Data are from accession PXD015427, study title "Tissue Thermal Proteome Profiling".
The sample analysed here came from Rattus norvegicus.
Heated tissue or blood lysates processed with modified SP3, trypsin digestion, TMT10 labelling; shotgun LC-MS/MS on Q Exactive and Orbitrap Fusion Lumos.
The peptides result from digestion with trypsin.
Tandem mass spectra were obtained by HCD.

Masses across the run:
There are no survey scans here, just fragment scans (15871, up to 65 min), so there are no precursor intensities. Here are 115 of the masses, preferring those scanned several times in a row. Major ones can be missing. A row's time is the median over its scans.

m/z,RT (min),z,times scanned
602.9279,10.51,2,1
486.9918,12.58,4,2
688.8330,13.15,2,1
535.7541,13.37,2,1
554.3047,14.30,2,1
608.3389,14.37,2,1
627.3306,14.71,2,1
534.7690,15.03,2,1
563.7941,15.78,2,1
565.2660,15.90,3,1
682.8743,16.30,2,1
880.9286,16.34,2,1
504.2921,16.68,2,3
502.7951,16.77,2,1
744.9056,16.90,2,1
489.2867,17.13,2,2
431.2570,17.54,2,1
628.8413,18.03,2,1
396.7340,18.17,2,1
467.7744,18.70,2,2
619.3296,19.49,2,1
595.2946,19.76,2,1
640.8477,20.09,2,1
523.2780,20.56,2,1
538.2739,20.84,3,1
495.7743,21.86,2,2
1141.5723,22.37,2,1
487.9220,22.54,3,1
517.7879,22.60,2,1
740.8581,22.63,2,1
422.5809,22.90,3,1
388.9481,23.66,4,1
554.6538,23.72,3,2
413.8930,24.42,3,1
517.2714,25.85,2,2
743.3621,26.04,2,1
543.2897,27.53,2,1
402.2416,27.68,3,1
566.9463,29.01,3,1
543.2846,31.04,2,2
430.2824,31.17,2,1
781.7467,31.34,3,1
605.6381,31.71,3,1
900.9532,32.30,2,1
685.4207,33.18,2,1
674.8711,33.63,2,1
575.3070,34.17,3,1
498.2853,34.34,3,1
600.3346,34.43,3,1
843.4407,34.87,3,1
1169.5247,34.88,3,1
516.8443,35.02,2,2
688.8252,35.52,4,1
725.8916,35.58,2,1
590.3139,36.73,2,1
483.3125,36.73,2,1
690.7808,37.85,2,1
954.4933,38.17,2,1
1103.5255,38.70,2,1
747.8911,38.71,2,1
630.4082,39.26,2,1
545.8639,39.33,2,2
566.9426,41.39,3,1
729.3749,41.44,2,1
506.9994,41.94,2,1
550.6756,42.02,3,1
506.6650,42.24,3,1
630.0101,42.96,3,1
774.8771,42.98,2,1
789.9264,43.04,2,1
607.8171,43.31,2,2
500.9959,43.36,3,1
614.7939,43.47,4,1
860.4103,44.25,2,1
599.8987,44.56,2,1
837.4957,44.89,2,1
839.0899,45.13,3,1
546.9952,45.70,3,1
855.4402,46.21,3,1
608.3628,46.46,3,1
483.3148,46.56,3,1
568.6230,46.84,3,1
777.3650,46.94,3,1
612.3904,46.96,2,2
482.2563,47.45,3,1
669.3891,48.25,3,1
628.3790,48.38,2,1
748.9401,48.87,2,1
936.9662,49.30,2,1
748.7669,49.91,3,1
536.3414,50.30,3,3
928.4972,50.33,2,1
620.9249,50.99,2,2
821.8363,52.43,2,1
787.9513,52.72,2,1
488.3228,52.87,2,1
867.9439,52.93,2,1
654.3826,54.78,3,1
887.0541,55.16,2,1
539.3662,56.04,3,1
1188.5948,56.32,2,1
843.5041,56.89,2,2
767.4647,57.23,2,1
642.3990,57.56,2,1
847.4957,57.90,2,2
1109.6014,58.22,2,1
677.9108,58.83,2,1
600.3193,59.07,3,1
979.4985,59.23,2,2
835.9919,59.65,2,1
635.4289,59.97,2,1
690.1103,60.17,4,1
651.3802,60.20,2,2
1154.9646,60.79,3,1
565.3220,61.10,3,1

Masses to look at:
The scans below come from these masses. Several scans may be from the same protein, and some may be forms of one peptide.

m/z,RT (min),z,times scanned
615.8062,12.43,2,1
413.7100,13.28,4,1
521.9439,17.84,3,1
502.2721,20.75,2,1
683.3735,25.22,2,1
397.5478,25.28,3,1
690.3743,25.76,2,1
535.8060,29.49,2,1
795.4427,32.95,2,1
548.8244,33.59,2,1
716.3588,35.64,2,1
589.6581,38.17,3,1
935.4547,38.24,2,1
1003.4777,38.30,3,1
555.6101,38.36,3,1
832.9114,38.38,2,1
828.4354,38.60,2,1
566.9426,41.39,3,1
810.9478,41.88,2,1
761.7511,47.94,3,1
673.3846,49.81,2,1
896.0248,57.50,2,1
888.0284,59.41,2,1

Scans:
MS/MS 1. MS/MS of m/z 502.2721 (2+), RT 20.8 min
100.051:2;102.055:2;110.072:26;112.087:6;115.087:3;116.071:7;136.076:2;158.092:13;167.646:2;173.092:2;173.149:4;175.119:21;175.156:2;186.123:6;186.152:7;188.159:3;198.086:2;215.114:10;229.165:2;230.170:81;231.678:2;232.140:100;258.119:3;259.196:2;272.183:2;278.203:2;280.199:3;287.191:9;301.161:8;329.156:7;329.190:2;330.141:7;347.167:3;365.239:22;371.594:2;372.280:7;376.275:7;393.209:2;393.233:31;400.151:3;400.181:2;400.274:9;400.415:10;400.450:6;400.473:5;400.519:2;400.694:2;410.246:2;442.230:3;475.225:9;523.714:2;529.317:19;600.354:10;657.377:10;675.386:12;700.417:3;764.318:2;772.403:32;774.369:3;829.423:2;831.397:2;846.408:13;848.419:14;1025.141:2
Candidate: [TMT6plex]-GLEAGN[Deamidated]GR
Match confidence: 99%
Not ruled out: none
From: Prefoldin subunit 3 (Vbp1, A6KU95)
Marked peaks: y1 (175.119), y2 (232.140), y3 (347.167), y5 (475.225), b1 (287.191), b2 (400.274), b3 (529.317), b4 (600.354), b5 (657.377), b6 (772.403), b7 (829.423), y1-NH3 (158.092), y2-NH3 (215.114), y3-H2O (329.156), y3-NH3 (330.141), a1 (259.196), a2 (372.280), immonium E (102.055), immonium R-NH3 (112.087), tag ion (230.170)

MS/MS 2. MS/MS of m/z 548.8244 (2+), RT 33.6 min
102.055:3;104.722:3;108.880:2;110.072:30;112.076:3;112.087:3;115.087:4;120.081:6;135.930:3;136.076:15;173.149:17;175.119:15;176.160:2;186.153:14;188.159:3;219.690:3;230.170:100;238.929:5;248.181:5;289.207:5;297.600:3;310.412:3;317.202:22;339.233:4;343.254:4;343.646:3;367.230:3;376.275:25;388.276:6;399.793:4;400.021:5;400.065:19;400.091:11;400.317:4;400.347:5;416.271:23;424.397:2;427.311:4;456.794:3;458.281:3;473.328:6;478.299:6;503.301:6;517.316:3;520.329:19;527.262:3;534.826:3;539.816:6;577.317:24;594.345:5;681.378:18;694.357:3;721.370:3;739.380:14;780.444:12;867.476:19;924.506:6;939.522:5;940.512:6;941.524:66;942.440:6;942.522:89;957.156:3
Candidate: unknown

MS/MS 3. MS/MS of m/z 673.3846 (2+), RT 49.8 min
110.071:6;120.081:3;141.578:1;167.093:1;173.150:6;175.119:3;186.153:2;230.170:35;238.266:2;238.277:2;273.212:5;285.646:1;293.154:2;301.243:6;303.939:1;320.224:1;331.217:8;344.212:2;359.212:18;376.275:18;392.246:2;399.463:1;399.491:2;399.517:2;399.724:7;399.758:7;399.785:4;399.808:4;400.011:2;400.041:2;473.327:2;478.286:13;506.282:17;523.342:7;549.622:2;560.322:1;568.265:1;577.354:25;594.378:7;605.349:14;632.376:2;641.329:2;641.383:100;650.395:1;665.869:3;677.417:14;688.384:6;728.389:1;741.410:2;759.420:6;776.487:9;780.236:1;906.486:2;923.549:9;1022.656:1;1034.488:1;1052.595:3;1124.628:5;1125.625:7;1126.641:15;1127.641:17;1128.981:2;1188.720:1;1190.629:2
Candidate: [TMT6plex]-EFVM[Oxidation]AFK[TMT6plex]
Match confidence: 99%
Not ruled out: none
From: Protein disulfide-isomerase A4 (Pdia4, P38659)
Marked peaks: y1 (376.275), y2 (523.342), y3 (594.378), y4 (741.410), b1 (359.212), b2 (506.282), b3 (605.349), y4-CH4SO (677.417), y5-CH4SO (776.487), y6-CH4SO (923.549), b4-CH4SO (688.384), b5-CH4SO (759.420), b6-CH4SO (906.486), a1 (331.217), a2 (478.286), a3 (577.354), prec-CH4SO 2+ (641.383), immonium F (120.081), tag ion (230.170)

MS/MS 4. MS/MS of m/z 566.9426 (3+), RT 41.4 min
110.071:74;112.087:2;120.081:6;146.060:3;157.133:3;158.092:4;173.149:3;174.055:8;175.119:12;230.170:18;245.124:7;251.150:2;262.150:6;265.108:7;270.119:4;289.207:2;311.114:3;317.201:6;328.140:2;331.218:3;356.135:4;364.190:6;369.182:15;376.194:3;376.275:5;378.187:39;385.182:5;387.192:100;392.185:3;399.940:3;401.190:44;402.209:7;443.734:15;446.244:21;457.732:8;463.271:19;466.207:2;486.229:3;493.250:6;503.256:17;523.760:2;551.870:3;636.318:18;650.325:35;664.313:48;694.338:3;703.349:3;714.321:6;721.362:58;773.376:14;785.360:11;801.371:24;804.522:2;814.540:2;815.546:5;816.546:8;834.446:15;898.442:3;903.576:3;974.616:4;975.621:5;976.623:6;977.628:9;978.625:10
Candidate: [TMT6plex]-TDW[Dioxidation]HLAFTGM[Oxidation]SR
Match confidence: 90%
Not ruled out: none
From: Protein PRRC1 (Prrc1, Q3T1I4)
Marked peaks: y1 (175.119), y2 (262.150), y4 (466.207), y6 (714.321), y7 (785.360), y8 (898.442), b1 (331.218), b2 (446.244), b3 (664.313), b4 (801.371), b4 2+ (401.190), b5 2+ (457.732), b6 2+ (493.250), y1-NH3 (158.092), y2-NH3 (245.124), y4-CH4SO (402.209), y5-CH4SO (503.256), y6-CH4SO (650.325), y7-CH4SO (721.362), y8-CH4SO (834.446), b4-H2O 2+ (392.185), a3 (636.318), a4 (773.376), immonium H (110.071), immonium R-NH3 (112.087), immonium F (120.081), tag ion (230.170)

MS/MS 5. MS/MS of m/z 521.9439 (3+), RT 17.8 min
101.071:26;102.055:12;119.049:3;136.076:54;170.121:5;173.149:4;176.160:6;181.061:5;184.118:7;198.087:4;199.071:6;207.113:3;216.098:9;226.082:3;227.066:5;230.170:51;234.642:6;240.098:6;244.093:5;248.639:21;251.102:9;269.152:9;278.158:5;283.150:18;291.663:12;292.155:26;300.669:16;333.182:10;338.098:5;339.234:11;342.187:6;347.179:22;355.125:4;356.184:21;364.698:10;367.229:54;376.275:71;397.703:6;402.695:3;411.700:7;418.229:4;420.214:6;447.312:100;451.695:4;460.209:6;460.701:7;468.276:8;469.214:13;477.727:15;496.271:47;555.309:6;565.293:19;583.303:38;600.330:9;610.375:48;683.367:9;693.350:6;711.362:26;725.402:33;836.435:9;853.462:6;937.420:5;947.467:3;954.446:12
Candidate: [TMT6plex]-HESQQDYAK[TMT6plex]
Match confidence: 99%
Not ruled out: none
From: a variant or close relative of Src substrate cortactin (Cttn, Q66HL2)
Marked peaks: y1 (376.275), y2 (447.312), y3 (610.375), y4 (725.402), y5 (853.462), b1 (367.229), b1 2+ (184.118), b2 (496.271), b2 2+ (248.639), b3 (583.303), b3 2+ (292.155), b4 (711.362), b4 2+ (356.184), b5 2+ (420.214), b6 (954.446), b6 2+ (477.727), y5-NH3 (836.435), y5-H2O 2+ (418.229), b3-H2O (565.293), b3-H2O 2+ (283.150), b4-H2O (693.350), b4-H2O 2+ (347.179), b5-NH3 2+ (411.700), b6-NH3 (937.420), b6-NH3 2+ (469.214), a1 (339.234), a2 (468.276), a3 (555.309), a4 (683.367), int(SQ-H2O) (198.087), int(SQ) (216.098), int(QD) (244.093), immonium Q (101.071), immonium E (102.055), immonium Y (136.076), tag ion (230.170)

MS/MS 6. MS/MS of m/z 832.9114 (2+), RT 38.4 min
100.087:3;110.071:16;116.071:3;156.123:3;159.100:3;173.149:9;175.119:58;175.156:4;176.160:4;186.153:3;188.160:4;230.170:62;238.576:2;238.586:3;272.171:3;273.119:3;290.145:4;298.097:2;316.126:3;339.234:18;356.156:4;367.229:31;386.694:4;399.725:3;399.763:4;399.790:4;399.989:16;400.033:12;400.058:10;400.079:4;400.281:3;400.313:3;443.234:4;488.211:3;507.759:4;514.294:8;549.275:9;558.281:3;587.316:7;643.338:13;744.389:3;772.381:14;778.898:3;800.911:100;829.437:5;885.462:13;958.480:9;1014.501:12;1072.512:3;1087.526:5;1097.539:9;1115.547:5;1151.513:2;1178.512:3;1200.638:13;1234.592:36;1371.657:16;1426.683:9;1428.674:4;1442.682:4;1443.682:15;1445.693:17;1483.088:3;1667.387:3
Candidate: [TMT6plex]-HFEELETIM[Oxidation]DR
Match confidence: 99%
Not ruled out: none
From: SWI/SNF related, matrix associated, actin dependent regulator of chromatin, subfamily c, member 2 (Smarcc2, D4A510)
Marked peaks: y1 (175.119), y2 (290.145), y9 (1151.513), b1 (367.229), b2 (514.294), b3 (643.338), b4 (772.381), b5 (885.462), b5 2+ (443.234), b6 (1014.501), b6 2+ (507.759), b7 (1115.547), b7 2+ (558.281), y2-NH3 (273.119), y5-CH4SO (587.316), y7-CH4SO (829.437), y8-CH4SO (958.480), y9-CH4SO (1087.526), y10-CH4SO (1234.592), b7-H2O (1097.539), b7-H2O 2+ (549.275), a1 (339.234), a4 (744.389), prec-CH4SO 2+ (800.911), immonium H (110.071), tag ion (230.170)

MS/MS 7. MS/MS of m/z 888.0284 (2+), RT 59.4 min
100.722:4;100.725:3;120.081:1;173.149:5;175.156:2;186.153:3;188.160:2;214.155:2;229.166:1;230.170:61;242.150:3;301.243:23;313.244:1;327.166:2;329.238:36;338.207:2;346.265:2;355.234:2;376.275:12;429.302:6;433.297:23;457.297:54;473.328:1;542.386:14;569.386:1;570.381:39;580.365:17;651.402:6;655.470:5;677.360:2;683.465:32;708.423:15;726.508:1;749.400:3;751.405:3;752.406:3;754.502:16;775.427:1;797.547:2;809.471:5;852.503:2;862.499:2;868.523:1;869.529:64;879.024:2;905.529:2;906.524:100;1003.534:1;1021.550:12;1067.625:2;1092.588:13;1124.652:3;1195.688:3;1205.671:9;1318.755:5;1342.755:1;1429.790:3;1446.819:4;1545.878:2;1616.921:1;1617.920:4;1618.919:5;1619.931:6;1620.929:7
Candidate: [TMT6plex]-VQLLADPTGAFGK[TMT6plex]
Match confidence: 99%
Not ruled out: none
From: Peroxiredoxin-5, mitochondrial (Prdx5, Q9R063)
Marked peaks: y1 (376.275), y2 (433.297), y3 (580.365), y4 (651.402), y5 (708.423), y6 (809.471), y7 (906.524), y8 (1021.550), y9 (1092.588), y10 (1205.671), y11 (1318.755), y12 (1446.819), b1 (329.238), b2 (457.297), b3 (570.381), b4 (683.465), b5 (754.502), b6 (869.529), b8 (1067.625), b9 (1124.652), b10 (1195.688), b11 (1342.755), y8-H2O (1003.534), y12-NH3 (1429.790), b6-NH3 (852.503), a1 (301.243), a2 (429.302), a3 (542.386), a4 (655.470), a5 (726.508), prec-H2O 2+ (879.024), int(QL-CO) (214.155), int(QL) (242.150), int(PTGA) (327.166), int(QLL) (355.234), immonium F (120.081), tag ion (230.170)

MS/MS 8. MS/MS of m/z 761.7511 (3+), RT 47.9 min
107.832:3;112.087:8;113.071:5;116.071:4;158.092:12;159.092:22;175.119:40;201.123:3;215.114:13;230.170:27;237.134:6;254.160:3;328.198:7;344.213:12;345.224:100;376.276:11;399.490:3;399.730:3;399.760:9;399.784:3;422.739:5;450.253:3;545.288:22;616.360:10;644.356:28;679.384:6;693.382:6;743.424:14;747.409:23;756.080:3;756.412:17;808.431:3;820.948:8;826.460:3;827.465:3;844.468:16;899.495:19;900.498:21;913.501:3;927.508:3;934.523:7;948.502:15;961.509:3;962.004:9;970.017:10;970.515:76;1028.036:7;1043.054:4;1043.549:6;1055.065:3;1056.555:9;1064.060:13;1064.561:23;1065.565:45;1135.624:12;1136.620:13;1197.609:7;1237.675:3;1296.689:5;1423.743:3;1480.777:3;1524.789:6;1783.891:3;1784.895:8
Candidate: [TMT6plex]-NSNVVTWTPRPGATLDLGR
Match confidence: 90%
Not ruled out: none
From: Cytidine monophosphate-N-acetylneuraminic acid hydroxylase (Cmah, F1LNX8)
Marked peaks: y1 (175.119), y3 (345.224), y9 (899.495), y9 2+ (450.253), y18 2+ (970.515), b1 (344.213), b3 (545.288), b4 (644.356), b5 (743.424), b6 (844.468), b16 2+ (970.017), b18 2+ (1055.065), y1-NH3 (158.092), y2-NH3 (215.114), y3-NH3 (328.198), y11-NH3 (1135.624), y18-NH3 2+ (962.004), b6-H2O (826.460), b16-NH3 2+ (961.509), a4 (616.360), prec-NH3 3+ (756.080), int(VT) (201.123), int(PR) (254.160), immonium R-NH3 (112.087), immonium W (159.092), tag ion (230.170), b6-H2O isotope (827.465), y9 isotope (900.498), y11-NH3 isotope (1136.620)

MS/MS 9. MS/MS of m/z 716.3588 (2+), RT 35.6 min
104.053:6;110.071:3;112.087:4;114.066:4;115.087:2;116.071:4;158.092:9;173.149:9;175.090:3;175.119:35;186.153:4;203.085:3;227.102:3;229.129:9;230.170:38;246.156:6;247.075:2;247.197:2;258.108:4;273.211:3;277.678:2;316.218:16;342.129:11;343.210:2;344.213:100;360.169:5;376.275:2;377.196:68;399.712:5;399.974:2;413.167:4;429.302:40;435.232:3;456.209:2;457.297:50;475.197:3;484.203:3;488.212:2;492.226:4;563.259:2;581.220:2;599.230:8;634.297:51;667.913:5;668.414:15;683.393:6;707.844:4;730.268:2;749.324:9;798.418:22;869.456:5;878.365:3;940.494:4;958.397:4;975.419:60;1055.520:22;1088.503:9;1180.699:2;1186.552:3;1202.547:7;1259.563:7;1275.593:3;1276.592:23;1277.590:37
Candidate: [TMT6plex]-NIPEDAADMAR
Match confidence: 99%
Not ruled out: none
From: Bifunctional purine biosynthesis protein ATIC (Atic, O35567)
Marked peaks: y1 (175.119), y2 (246.156), y3 (377.196), y4 (492.226), y5 (563.259), y6 (634.297), y7 (749.324), y8 (878.365), y9 (975.419), y9 2+ (488.212), y10 (1088.503), b1 (344.213), b2 (457.297), b4 (683.393), b5 (798.418), b6 (869.456), b7 (940.494), b8 (1055.520), b9 (1186.552), y1-NH3 (158.092), y2-NH3 (229.129), y3-NH3 (360.169), y4-NH3 (475.197), y9-NH3 (958.397), a1 (316.218), a2 (429.302), prec-NH3 2+ (707.844), int(MA-CO) (175.090), int(MA) (203.085), int(PE) (227.102), int(DM) (247.075), int(DAA) (258.108), int(PED) (342.129), int(PEDA) (413.167), int(PEDAA) (484.203), int(PEDAAD) (599.230), immonium M (104.053), immonium R-NH3 (112.087), tag ion (230.170)

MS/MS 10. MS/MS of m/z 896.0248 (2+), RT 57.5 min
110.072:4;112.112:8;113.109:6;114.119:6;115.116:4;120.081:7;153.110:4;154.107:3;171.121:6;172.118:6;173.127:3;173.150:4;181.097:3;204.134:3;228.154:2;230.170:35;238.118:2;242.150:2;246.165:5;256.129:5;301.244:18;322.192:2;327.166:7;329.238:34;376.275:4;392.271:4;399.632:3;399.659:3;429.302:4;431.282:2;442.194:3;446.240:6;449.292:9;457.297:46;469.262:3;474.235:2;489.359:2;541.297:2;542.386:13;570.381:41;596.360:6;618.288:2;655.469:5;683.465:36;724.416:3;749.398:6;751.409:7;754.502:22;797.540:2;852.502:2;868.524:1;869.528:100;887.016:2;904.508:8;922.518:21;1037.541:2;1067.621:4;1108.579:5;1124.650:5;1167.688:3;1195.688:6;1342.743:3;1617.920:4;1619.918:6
Candidate: not identified

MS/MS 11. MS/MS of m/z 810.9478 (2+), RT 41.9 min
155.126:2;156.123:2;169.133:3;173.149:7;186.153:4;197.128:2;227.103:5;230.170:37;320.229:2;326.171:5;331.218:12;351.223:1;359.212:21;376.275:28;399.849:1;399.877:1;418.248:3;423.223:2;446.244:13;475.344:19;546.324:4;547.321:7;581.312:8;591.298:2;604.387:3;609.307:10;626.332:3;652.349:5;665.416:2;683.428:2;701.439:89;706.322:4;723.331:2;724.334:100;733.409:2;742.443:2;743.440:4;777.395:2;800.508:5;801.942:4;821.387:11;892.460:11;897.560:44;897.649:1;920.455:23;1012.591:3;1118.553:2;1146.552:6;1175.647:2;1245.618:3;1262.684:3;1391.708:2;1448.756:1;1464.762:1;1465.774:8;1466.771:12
Candidate: [TMT6plex]-ESYDPVPEVK[TMT6plex]
Match confidence: 99%
Not ruled out: none
From: Hydroxysteroid dehydrogenase-like protein 2 (Hsdl2, Q4V8F9)
Marked peaks: y1 (376.275), y2 (475.344), y3 (604.387), y4 (701.439), y5 (800.508), y6 (897.560), y7 (1012.591), y8 (1175.647), y9 (1262.684), b1 (359.212), b2 (446.244), b3 (609.307), b4 (724.334), b5 (821.387), b6 (920.455), b8 (1146.552), b9 (1245.618), y4-H2O (683.428), b3-H2O (591.298), b4-H2O (706.322), a1 (331.218), a2 (418.248), a3 (581.312), a6 (892.460), a8 (1118.553), prec-H2O 2+ (801.942), int(PV-CO) (169.133), int(PV) (197.128), int(PE) (227.103), int(VPE) (326.171), int(PVPE) (423.223), tag ion (230.170)

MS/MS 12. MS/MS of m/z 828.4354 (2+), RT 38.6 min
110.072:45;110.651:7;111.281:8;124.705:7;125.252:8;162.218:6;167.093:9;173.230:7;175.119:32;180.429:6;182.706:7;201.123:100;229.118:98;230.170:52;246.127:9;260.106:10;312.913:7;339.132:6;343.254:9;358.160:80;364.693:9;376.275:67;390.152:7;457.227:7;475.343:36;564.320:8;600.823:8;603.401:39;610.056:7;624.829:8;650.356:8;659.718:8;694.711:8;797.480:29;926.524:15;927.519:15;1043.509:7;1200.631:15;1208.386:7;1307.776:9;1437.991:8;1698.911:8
Candidate: DLEVC[Carbamidomethyl]LEGHQVK[TMT6plex]
Match confidence: 99%
Not ruled out: none
From: PPFIA binding protein 2 (Ppfibp2, A0A8I5ZVX1)
Marked peaks: y1 (376.275), y2 (475.343), y3 (603.401), y5 (797.480), y6 (926.524), b2 (229.118), b3 (358.160), b4 (457.227), a2 (201.123), int(VC[Carbamidomethyl]) (260.106), immonium H (110.072), tag ion (230.170)

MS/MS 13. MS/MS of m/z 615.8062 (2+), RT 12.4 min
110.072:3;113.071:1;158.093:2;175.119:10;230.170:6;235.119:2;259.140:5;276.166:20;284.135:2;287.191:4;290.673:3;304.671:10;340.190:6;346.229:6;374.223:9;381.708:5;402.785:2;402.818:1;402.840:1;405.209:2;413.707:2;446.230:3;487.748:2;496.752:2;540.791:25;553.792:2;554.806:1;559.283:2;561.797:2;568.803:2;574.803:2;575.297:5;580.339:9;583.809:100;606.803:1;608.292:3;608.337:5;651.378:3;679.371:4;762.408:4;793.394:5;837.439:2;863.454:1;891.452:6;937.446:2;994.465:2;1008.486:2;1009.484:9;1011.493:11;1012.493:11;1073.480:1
Candidate: [TMT6plex]-GSPHAM[Oxidation]ETR
Match confidence: 99%
Not ruled out: none
From: Prefoldin subunit 3 (Vbp1, A6KU95)
Marked peaks: y1 (175.119), y2 (276.166), y3 (405.209), b1 (287.191), b2 (374.223), b4 (608.337), b4 2+ (304.671), b5 (679.371), b5 2+ (340.190), b6 2+ (413.707), y1-NH3 (158.093), y2-NH3 (259.140), y5-CH4SO (559.283), y7-CH4SO (793.394), b6-CH4SO (762.408), b7-CH4SO (891.452), b7-H2O (937.446), a2 (346.229), a4 (580.339), a5 (651.378), prec-CH4SO 2+ (583.809), prec-H2O 2+ (606.803), immonium H (110.072), tag ion (230.170)

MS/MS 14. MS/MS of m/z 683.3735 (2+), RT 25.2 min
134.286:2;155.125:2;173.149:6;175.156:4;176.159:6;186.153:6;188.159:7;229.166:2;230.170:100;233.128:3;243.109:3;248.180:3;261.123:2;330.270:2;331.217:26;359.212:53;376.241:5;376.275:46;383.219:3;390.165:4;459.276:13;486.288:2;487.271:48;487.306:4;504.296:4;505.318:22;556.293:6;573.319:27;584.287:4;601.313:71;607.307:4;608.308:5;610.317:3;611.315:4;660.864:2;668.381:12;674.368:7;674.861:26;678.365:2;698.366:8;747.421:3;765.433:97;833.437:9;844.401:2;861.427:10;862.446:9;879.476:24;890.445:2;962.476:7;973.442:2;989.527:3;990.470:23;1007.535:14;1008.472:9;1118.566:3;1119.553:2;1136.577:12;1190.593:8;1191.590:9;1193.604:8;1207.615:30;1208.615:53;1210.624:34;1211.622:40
Candidate: [TMT6plex]-EQNPYEK[TMT6plex]
Match confidence: 99%
Not ruled out: none
From: Pituitary tumor-transforming gene 1 protein-interacting protein (Pttg1ip, Q6P767)
Marked peaks: y1 (376.275), y2 (505.318), y3 (668.381), y4 (765.433), y4 2+ (383.219), y5 (879.476), y6 (1007.535), b1 (359.212), b2 (487.271), b3 (601.313), b4 (698.366), b5 (861.427), b6 (990.470), y2-H2O (487.306), y4-H2O (747.421), y5-NH3 (862.446), y6-H2O (989.527), b3-NH3 (584.287), b5-NH3 (844.401), b6-NH3 (973.442), a1 (331.217), a2 (459.276), a3 (573.319), a5 (833.437), a6 (962.476), prec-H2O 2+ (674.368), prec-NH3 2+ (674.861), int(PY-CO) (233.128), int(QN) (243.109), int(PY) (261.123), int(PYE) (390.165), tag ion (230.170)

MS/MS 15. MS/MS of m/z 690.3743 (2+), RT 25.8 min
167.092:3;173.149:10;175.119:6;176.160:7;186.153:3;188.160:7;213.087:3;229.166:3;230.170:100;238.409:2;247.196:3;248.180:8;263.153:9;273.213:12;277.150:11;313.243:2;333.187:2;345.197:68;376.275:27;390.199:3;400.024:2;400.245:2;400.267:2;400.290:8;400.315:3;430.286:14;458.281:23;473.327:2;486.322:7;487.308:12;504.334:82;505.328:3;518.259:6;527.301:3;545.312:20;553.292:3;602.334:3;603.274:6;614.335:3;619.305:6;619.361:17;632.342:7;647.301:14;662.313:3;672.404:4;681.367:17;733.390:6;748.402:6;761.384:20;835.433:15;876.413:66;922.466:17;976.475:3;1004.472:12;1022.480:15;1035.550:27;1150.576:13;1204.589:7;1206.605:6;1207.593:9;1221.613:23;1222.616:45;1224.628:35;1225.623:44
Candidate: [TMT6plex]-DLSSEDQK[TMT6plex]
Match confidence: 99%
Not ruled out: none
From: Angiogenic factor with G patch and FHA domains 1 (Aggf1, A6I4Y9)
Marked peaks: y1 (376.275), y2 (504.334), y3 (619.361), y4 (748.402), y5 (835.433), y6 (922.466), y7 (1035.550), b1 (345.197), b2 (458.281), b3 (545.312), b4 (632.342), b5 (761.384), b6 (876.413), b7 (1004.472), y2-H2O (486.322), y2-NH3 (487.308), y3-NH3 (602.334), b3-H2O (527.301), b4-H2O (614.335), a2 (430.286), a5 (733.390), a7 (976.475), prec-H2O 2+ (681.367), tag ion (230.170)

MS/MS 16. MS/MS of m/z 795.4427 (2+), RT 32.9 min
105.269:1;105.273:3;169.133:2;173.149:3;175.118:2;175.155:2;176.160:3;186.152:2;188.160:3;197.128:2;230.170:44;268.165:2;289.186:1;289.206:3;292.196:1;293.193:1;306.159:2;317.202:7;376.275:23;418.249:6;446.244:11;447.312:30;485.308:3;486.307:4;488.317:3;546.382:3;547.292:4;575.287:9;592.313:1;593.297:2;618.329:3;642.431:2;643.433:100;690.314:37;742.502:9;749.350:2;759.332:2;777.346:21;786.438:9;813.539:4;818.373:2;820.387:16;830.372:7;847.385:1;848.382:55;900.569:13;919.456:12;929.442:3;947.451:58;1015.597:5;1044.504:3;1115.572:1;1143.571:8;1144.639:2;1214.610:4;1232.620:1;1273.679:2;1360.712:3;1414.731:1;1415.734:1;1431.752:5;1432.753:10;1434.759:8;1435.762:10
Candidate: [TMT6plex]-SEEDSAVPVAK[TMT6plex]
Match confidence: 99%
Not ruled out: none
From: WW domain-binding protein 11 (Wbp11, Q5PQQ2)
Marked peaks: y1 (376.275), y2 (447.312), y3 (546.382), y4 (643.433), y5 (742.502), y6 (813.539), y7 (900.569), y8 (1015.597), y9 (1144.639), y10 (1273.679), b1 (317.202), b2 (446.244), b3 (575.287), b4 (690.314), b5 (777.346), b6 (848.382), b7 (947.451), b8 (1044.504), b9 (1143.571), b10 (1214.610), b5-H2O (759.332), b6-H2O (830.372), b7-H2O (929.442), a1 (289.206), a2 (418.249), a3 (547.292), a5 (749.350), a6 (820.387), a7 (919.456), a9 (1115.572), prec-H2O 2+ (786.438), int(VP-CO) (169.133), int(VP) (197.128), int(AVP) (268.165), tag ion (230.170)

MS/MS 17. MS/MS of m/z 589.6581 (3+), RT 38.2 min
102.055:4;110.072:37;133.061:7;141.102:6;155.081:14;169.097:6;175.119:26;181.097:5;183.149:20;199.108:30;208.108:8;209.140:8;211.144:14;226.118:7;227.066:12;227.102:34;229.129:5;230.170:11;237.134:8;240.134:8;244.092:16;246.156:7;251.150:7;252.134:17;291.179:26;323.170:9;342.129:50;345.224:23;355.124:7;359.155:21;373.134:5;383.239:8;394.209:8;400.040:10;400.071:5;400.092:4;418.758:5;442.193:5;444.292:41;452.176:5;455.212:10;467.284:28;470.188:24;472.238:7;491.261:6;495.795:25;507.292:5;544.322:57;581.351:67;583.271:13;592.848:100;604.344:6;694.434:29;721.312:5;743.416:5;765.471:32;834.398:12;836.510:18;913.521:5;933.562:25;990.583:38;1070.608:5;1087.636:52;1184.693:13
Candidate: LPEDQPPGPAALHVVAR
Match confidence: 99%
Not ruled out: none
From: Protocadherin-16 (Dchs1, D4ACX8)
Marked peaks: y1 (175.119), y2 (246.156), y3 (345.224), y4 (444.292), y5 (581.351), y5 2+ (291.179), y6 (694.434), y7 (765.471), y7 2+ (383.239), y8 (836.510), y8 2+ (418.758), y9 (933.562), y9 2+ (467.284), y10 (990.583), y10 2+ (495.795), y11 (1087.636), y11 2+ (544.322), y12 (1184.693), y12 2+ (592.848), b2 (211.144), b4 (455.212), b5 (583.271), b8 (834.398), y2-NH3 (229.129), y11-NH3 (1070.608), a2 (183.149), int(PA-CO) (141.102), int(PG) (155.081), int(PA) (169.097), int(PE-CO) (199.108), int(HV-CO) (209.140), int(QP) (226.118), int(PE) (227.102), int(HV) (237.134), int(PAA) (240.134), int(DQ) (244.092), int(LH) (251.150), int(PPG) (252.134), int(QPP) (323.170), int(PED) (342.129), int(EDQ-H2O) (355.124), int(EDQ) (373.134), int(PGPAA) (394.209), int(PEDQ) (470.188), int(PPGPAA) (491.261), int(PGPAAL) (507.292), immonium E (102.055), immonium H (110.072)

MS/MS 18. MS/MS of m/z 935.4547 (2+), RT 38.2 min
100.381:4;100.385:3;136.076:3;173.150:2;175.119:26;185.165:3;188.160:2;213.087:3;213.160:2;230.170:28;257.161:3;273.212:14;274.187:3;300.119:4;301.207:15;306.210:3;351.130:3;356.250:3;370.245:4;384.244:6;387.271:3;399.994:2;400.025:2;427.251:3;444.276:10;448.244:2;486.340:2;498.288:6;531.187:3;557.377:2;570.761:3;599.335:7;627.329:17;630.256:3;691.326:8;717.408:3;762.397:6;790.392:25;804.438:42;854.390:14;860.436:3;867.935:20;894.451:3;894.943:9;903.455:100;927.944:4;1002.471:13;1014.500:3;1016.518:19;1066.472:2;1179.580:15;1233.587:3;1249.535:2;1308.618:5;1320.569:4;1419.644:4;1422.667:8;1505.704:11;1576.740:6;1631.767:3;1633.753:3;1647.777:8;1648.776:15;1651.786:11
Candidate: [TMT6plex]-AM[Oxidation]NEYPDSC[Carbamidomethyl]AVLVR
Match confidence: 99%
Not ruled out: none
From: Methylthioribulose-1-phosphate dehydratase (Apip, D3ZUI1)
Marked peaks: y1 (175.119), y2 (274.187), y3 (387.271), y4 (486.340), y5 (557.377), y6 (717.408), y7 (804.438), y9 (1016.518), y10 (1179.580), y11 (1308.618), y12 (1422.667), b1 (301.207), b2 (448.244), b4 (691.326), b5 (854.390), b7 (1066.472), y2-NH3 (257.161), y3-NH3 (370.245), y13-CH4SO (1505.704), b2-CH4SO (384.244), b3-CH4SO (498.288), b4-CH4SO (627.329), b5-CH4SO (790.392), b7-CH4SO (1002.471), b9-CH4SO (1249.535), b10-CH4SO (1320.569), b11-CH4SO (1419.644), a1 (273.212), prec-CH4SO 2+ (903.455), int(PDS) (300.119), int(PDSC[Carbamidomethyl]A) (531.187), int(PDSC[Carbamidomethyl]AV) (630.256), immonium Y (136.076), tag ion (230.170)

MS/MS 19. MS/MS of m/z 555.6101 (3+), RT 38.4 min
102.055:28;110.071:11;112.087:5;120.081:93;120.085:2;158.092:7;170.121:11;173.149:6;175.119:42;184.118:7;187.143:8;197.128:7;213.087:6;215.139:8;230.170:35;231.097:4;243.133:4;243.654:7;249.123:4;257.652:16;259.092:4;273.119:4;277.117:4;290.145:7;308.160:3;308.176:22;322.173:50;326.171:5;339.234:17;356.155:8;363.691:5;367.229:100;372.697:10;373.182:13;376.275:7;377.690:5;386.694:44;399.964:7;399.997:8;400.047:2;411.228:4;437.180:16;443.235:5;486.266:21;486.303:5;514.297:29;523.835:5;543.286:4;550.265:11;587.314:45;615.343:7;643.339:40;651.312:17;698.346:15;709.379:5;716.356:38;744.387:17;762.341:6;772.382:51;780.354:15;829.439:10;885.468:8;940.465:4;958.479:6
The same neutral mass as scan 6, in a different charge state and at about the same time. Shared peaks include scan 6's b1, b2, b3, b4, b5, b5 2+, y1 and y2.
Candidate: [TMT6plex]-HFEELETIM[Oxidation]DR
Match confidence: 99%
Not ruled out: none
From: SWI/SNF related, matrix associated, actin dependent regulator of chromatin, subfamily c, member 2 (Smarcc2, D4A510)
Marked peaks: y1 (175.119), y2 (290.145), y3 (437.180), y4 (550.265), y5 (651.312), y6 (780.354), b1 (367.229), b1 2+ (184.118), b2 (514.297), b2 2+ (257.652), b3 (643.339), b3 2+ (322.173), b4 (772.382), b4 2+ (386.694), b5 (885.468), b5 2+ (443.235), y1-NH3 (158.092), y2-NH3 (273.119), y3-CH4SO (373.182), y4-CH4SO (486.266), y5-CH4SO (587.314), y6-CH4SO (716.356), y6-H2O (762.341), y7-CH4SO (829.439), y8-CH4SO (958.479), b4-H2O 2+ (377.690), a1 (339.234), a2 (486.303), a3 (615.343), a4 (744.387), int(TI-CO) (187.143), int(TI-H2O) (197.128), int(ET-H2O) (213.087), int(TI) (215.139), int(ET) (231.097), int(EL) (243.133), int(FE-CO) (249.123), int(EE) (259.092), int(FE) (277.117), immonium E (102.055), immonium H (110.071), immonium R-NH3 (112.087), immonium F (120.081), tag ion (230.170)

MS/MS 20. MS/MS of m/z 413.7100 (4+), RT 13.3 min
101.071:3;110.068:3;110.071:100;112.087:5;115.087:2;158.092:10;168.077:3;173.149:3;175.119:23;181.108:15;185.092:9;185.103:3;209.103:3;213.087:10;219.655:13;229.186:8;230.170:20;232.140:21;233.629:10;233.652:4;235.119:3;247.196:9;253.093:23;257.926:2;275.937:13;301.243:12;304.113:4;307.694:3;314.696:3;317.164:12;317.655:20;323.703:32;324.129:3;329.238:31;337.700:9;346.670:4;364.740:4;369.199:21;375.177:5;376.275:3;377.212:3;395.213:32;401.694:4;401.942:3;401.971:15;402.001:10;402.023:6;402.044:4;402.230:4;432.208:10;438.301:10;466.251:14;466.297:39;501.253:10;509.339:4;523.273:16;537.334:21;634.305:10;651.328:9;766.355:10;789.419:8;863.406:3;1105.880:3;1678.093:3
Candidate: [TMT6plex]-VHAHDPDQGPHGR
Match confidence: 99%
Not ruled out: none
From: Protocadherin-16 (Dchs1, D4ACX8)
Marked peaks: y1 (175.119), y2 (232.140), y3 (369.199), y3 2+ (185.103), y4 (466.251), y4 2+ (233.629), y5 (523.273), y6 (651.328), y7 (766.355), y8 (863.406), y8 2+ (432.208), b1 (329.238), b2 (466.297), b2 2+ (233.652), b3 (537.334), b4 2+ (337.700), b5 (789.419), b5 2+ (395.213), b7 2+ (501.253), y1-NH3 (158.092), y6-NH3 (634.305), y6-NH3 2+ (317.655), a1 (301.243), a2 (438.301), a3 (509.339), int(HA-CO) (181.108), int(DP-CO) (185.092), int(HA) (209.103), int(DP) (213.087), int(PH) (235.119), int(HD) (253.093), int(AHD) (324.129), immonium Q (101.071), immonium H (110.071), immonium R-NH3 (112.087), tag ion (230.170)

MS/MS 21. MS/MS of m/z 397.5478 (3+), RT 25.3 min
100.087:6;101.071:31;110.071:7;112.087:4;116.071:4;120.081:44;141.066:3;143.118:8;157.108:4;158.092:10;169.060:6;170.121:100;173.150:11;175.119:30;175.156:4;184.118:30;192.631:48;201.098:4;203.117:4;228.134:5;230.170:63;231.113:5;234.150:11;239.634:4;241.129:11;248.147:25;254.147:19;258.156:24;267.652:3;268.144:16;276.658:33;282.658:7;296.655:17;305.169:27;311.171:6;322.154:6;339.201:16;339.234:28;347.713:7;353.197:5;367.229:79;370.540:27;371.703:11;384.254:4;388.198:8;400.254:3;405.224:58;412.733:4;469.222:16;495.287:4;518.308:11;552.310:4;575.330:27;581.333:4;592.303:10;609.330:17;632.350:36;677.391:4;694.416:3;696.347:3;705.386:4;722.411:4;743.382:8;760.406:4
Candidate: [TMT6plex]-HQGGLFM[Oxidation]R
Match confidence: 99%
Not ruled out: none
From: Cytidine monophosphate-N-acetylneuraminic acid hydroxylase (Cmah, F1LNX8)
Marked peaks: y1 (175.119), y2 (322.154), y3 (469.222), y6 (696.347), b1 (367.229), b1 2+ (184.118), b2 (495.287), b2 2+ (248.147), b3 (552.310), b3 2+ (276.658), b4 (609.330), b4 2+ (305.169), b5 (722.411), y1-H2O (157.108), y1-NH3 (158.092), y2-CH4SO (258.156), y3-CH4SO (405.224), y4-CH4SO (518.308), y5-CH4SO (575.330), y6-CH4SO (632.350), y7-CH4SO (760.406), b2-NH3 2+ (239.634), b3-H2O 2+ (267.652), b3-NH3 2+ (268.144), b4-NH3 (592.303), b4-NH3 2+ (296.655), b5-NH3 (705.386), b5-NH3 2+ (353.197), a1 (339.234), a4 (581.333), a5 (694.416), int(GGL) (228.134), immonium Q (101.071), immonium H (110.071), immonium R-NH3 (112.087), immonium F (120.081), tag ion (230.170)

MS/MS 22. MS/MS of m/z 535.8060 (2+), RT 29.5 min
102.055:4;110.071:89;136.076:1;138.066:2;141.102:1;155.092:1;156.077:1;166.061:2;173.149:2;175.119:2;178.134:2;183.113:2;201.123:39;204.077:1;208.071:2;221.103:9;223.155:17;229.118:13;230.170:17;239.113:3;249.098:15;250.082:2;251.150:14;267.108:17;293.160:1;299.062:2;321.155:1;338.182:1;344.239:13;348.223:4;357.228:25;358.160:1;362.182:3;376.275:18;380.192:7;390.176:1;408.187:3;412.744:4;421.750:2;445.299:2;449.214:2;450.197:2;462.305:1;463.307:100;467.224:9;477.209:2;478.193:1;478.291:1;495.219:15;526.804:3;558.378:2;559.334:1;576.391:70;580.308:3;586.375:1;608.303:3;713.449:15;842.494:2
Candidate: DLEHLSK[TMT6plex]
Match confidence: 99%
Not ruled out: none
From: Protein disulfide-isomerase A4 (Pdia4, P38659)
Marked peaks: y1 (376.275), y2 (463.307), y3 (576.391), y4 (713.449), y4 2+ (357.228), y5 (842.494), y5 2+ (421.750), y6 2+ (478.291), b2 (229.118), b3 (358.160), b4 (495.219), b5 (608.303), y2-H2O (445.299), y3-H2O (558.378), y4-H2O 2+ (348.223), y5-H2O 2+ (412.744), b4-H2O (477.209), a2 (201.123), a4 (467.224), a5 (580.308), prec-H2O 2+ (526.804), int(HL-CO) (223.155), int(EH-CO) (239.113), int(EH-H2O) (249.098), int(HL) (251.150), int(EH) (267.108), int(HLS) (338.182), int(LEH-H2O) (362.182), int(LEH) (380.192), immonium E (102.055), immonium H (110.071), tag ion (230.170)

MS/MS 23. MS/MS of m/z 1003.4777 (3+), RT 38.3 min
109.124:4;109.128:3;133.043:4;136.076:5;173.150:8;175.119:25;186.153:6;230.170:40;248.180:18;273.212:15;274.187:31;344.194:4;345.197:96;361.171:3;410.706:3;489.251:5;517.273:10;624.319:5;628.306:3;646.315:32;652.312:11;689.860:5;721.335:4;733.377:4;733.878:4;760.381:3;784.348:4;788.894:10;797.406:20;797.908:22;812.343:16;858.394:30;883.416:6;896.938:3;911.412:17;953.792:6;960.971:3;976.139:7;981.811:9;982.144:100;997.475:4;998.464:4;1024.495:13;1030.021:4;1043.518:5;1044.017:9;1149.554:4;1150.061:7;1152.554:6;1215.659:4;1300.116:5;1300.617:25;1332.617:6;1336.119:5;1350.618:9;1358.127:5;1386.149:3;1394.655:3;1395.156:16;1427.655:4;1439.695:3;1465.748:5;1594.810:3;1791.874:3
Candidate: [TMT6plex]-N[Deamidated]GSYC[Carbamidomethyl]VLQM[Oxidation]DQSYK[TMT6plex]PDENEVR with an M+1 precursor
Match confidence: 90%
Not ruled out: none
From: Bifunctional purine biosynthesis protein ATIC (Atic, O35567)
Marked peaks: y1 (175.119), y2 (274.187), y4 (517.273), y5 (646.315), y7 (858.394), y8 (1215.659), y9 2+ (689.860), y10 (1465.748), y10 2+ (733.377), y11 2+ (797.406), b1 (345.197), b3 (489.251), b4 (652.312), b5 (812.343), b6 (911.412), b7 (1024.495), b8 (1152.554), y5-H2O (628.306), y11-NH3 2+ (788.894), y13-CH4SO (1791.874), b10-CH4SO (1350.618), a4 (624.319), a5 (784.348), a6 (883.416), prec-CH4SO 3+ (981.811), prec-NH3 3+ (997.475), immonium C(cam) (133.043), immonium Y (136.076), tag ion (230.170), y10 2+ isotope (733.878), y11 2+ isotope (797.908), prec-CH4SO 3+ isotope (982.144)

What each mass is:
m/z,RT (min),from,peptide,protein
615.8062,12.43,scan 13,[TMT6plex]-GSPHAM[Oxidation]ETR,Vbp1
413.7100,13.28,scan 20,[TMT6plex]-VHAHDPDQGPHGR,Dchs1
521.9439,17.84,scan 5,[TMT6plex]-HESQQDYAK[TMT6plex],a variant or close relative of Cttn
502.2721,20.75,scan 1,[TMT6plex]-GLEAGN[Deamidated]GR,Vbp1
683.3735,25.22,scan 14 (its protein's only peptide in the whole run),[TMT6plex]-EQNPYEK[TMT6plex],Pttg1ip (rests on one peptide)
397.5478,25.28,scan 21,[TMT6plex]-HQGGLFM[Oxidation]R,Cmah
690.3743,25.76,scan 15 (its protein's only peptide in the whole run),[TMT6plex]-DLSSEDQK[TMT6plex],Aggf1 (rests on one peptide)
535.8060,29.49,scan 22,DLEHLSK[TMT6plex],Pdia4
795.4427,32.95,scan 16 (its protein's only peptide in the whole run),[TMT6plex]-SEEDSAVPVAK[TMT6plex],Wbp11 (rests on one peptide)
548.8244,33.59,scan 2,unknown,-
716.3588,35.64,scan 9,[TMT6plex]-NIPEDAADMAR,Atic
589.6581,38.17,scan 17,LPEDQPPGPAALHVVAR,Dchs1
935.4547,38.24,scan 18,[TMT6plex]-AM[Oxidation]NEYPDSC[Carbamidomethyl]AVLVR,Apip
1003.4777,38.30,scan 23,[TMT6plex]-N[Deamidated]GSYC[Carbamidomethyl]VLQM[Oxidation]DQSYK[TMT6plex]PDENEVR with an M+1 precursor,Atic
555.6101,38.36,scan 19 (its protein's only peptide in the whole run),[TMT6plex]-HFEELETIM[Oxidation]DR,Smarcc2 (rests on one peptide)
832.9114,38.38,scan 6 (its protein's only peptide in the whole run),[TMT6plex]-HFEELETIM[Oxidation]DR,Smarcc2 (rests on one peptide)
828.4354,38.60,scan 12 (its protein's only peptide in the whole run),DLEVC[Carbamidomethyl]LEGHQVK[TMT6plex],Ppfibp2 (rests on one peptide)
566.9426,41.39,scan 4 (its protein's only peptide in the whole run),[TMT6plex]-TDW[Dioxidation]HLAFTGM[Oxidation]SR,Prrc1 (rests on one peptide)
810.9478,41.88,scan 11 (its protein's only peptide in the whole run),[TMT6plex]-ESYDPVPEVK[TMT6plex],Hsdl2 (rests on one peptide)
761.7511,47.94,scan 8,[TMT6plex]-NSNVVTWTPRPGATLDLGR,Cmah
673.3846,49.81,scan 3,[TMT6plex]-EFVM[Oxidation]AFK[TMT6plex],Pdia4
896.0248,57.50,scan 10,unknown,-
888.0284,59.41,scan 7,[TMT6plex]-VQLLADPTGAFGK[TMT6plex],Prdx5

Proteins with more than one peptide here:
- Scans 1 and 13: 2 peptides of Prefoldin subunit 3 (Vbp1, A6KU95). These scans cover residues 9-16 and 93-101 of its 172 residues.
- Scans 3 and 22: 2 peptides of Protein disulfide-isomerase A4 (Pdia4, P38659). These scans cover residues 498-504 and 621-627 of its 643 residues.
- Scans 8 and 21: 2 peptides of Cytidine monophosphate-N-acetylneuraminic acid hydroxylase (Cmah, F1LNX8). These scans cover residues 57-64 and 392-410 of its 578 residues.
- Scans 9 and 23: 2 peptides of Bifunctional purine biosynthesis protein ATIC (Atic, O35567). These scans cover residues 80-90 and 359-379 of its 592 residues.
- Scans 17 and 20: 2 peptides of Protocadherin-16 (Dchs1, D4ACX8). These scans cover residues 701-713 and 1547-1563 of its 3291 residues.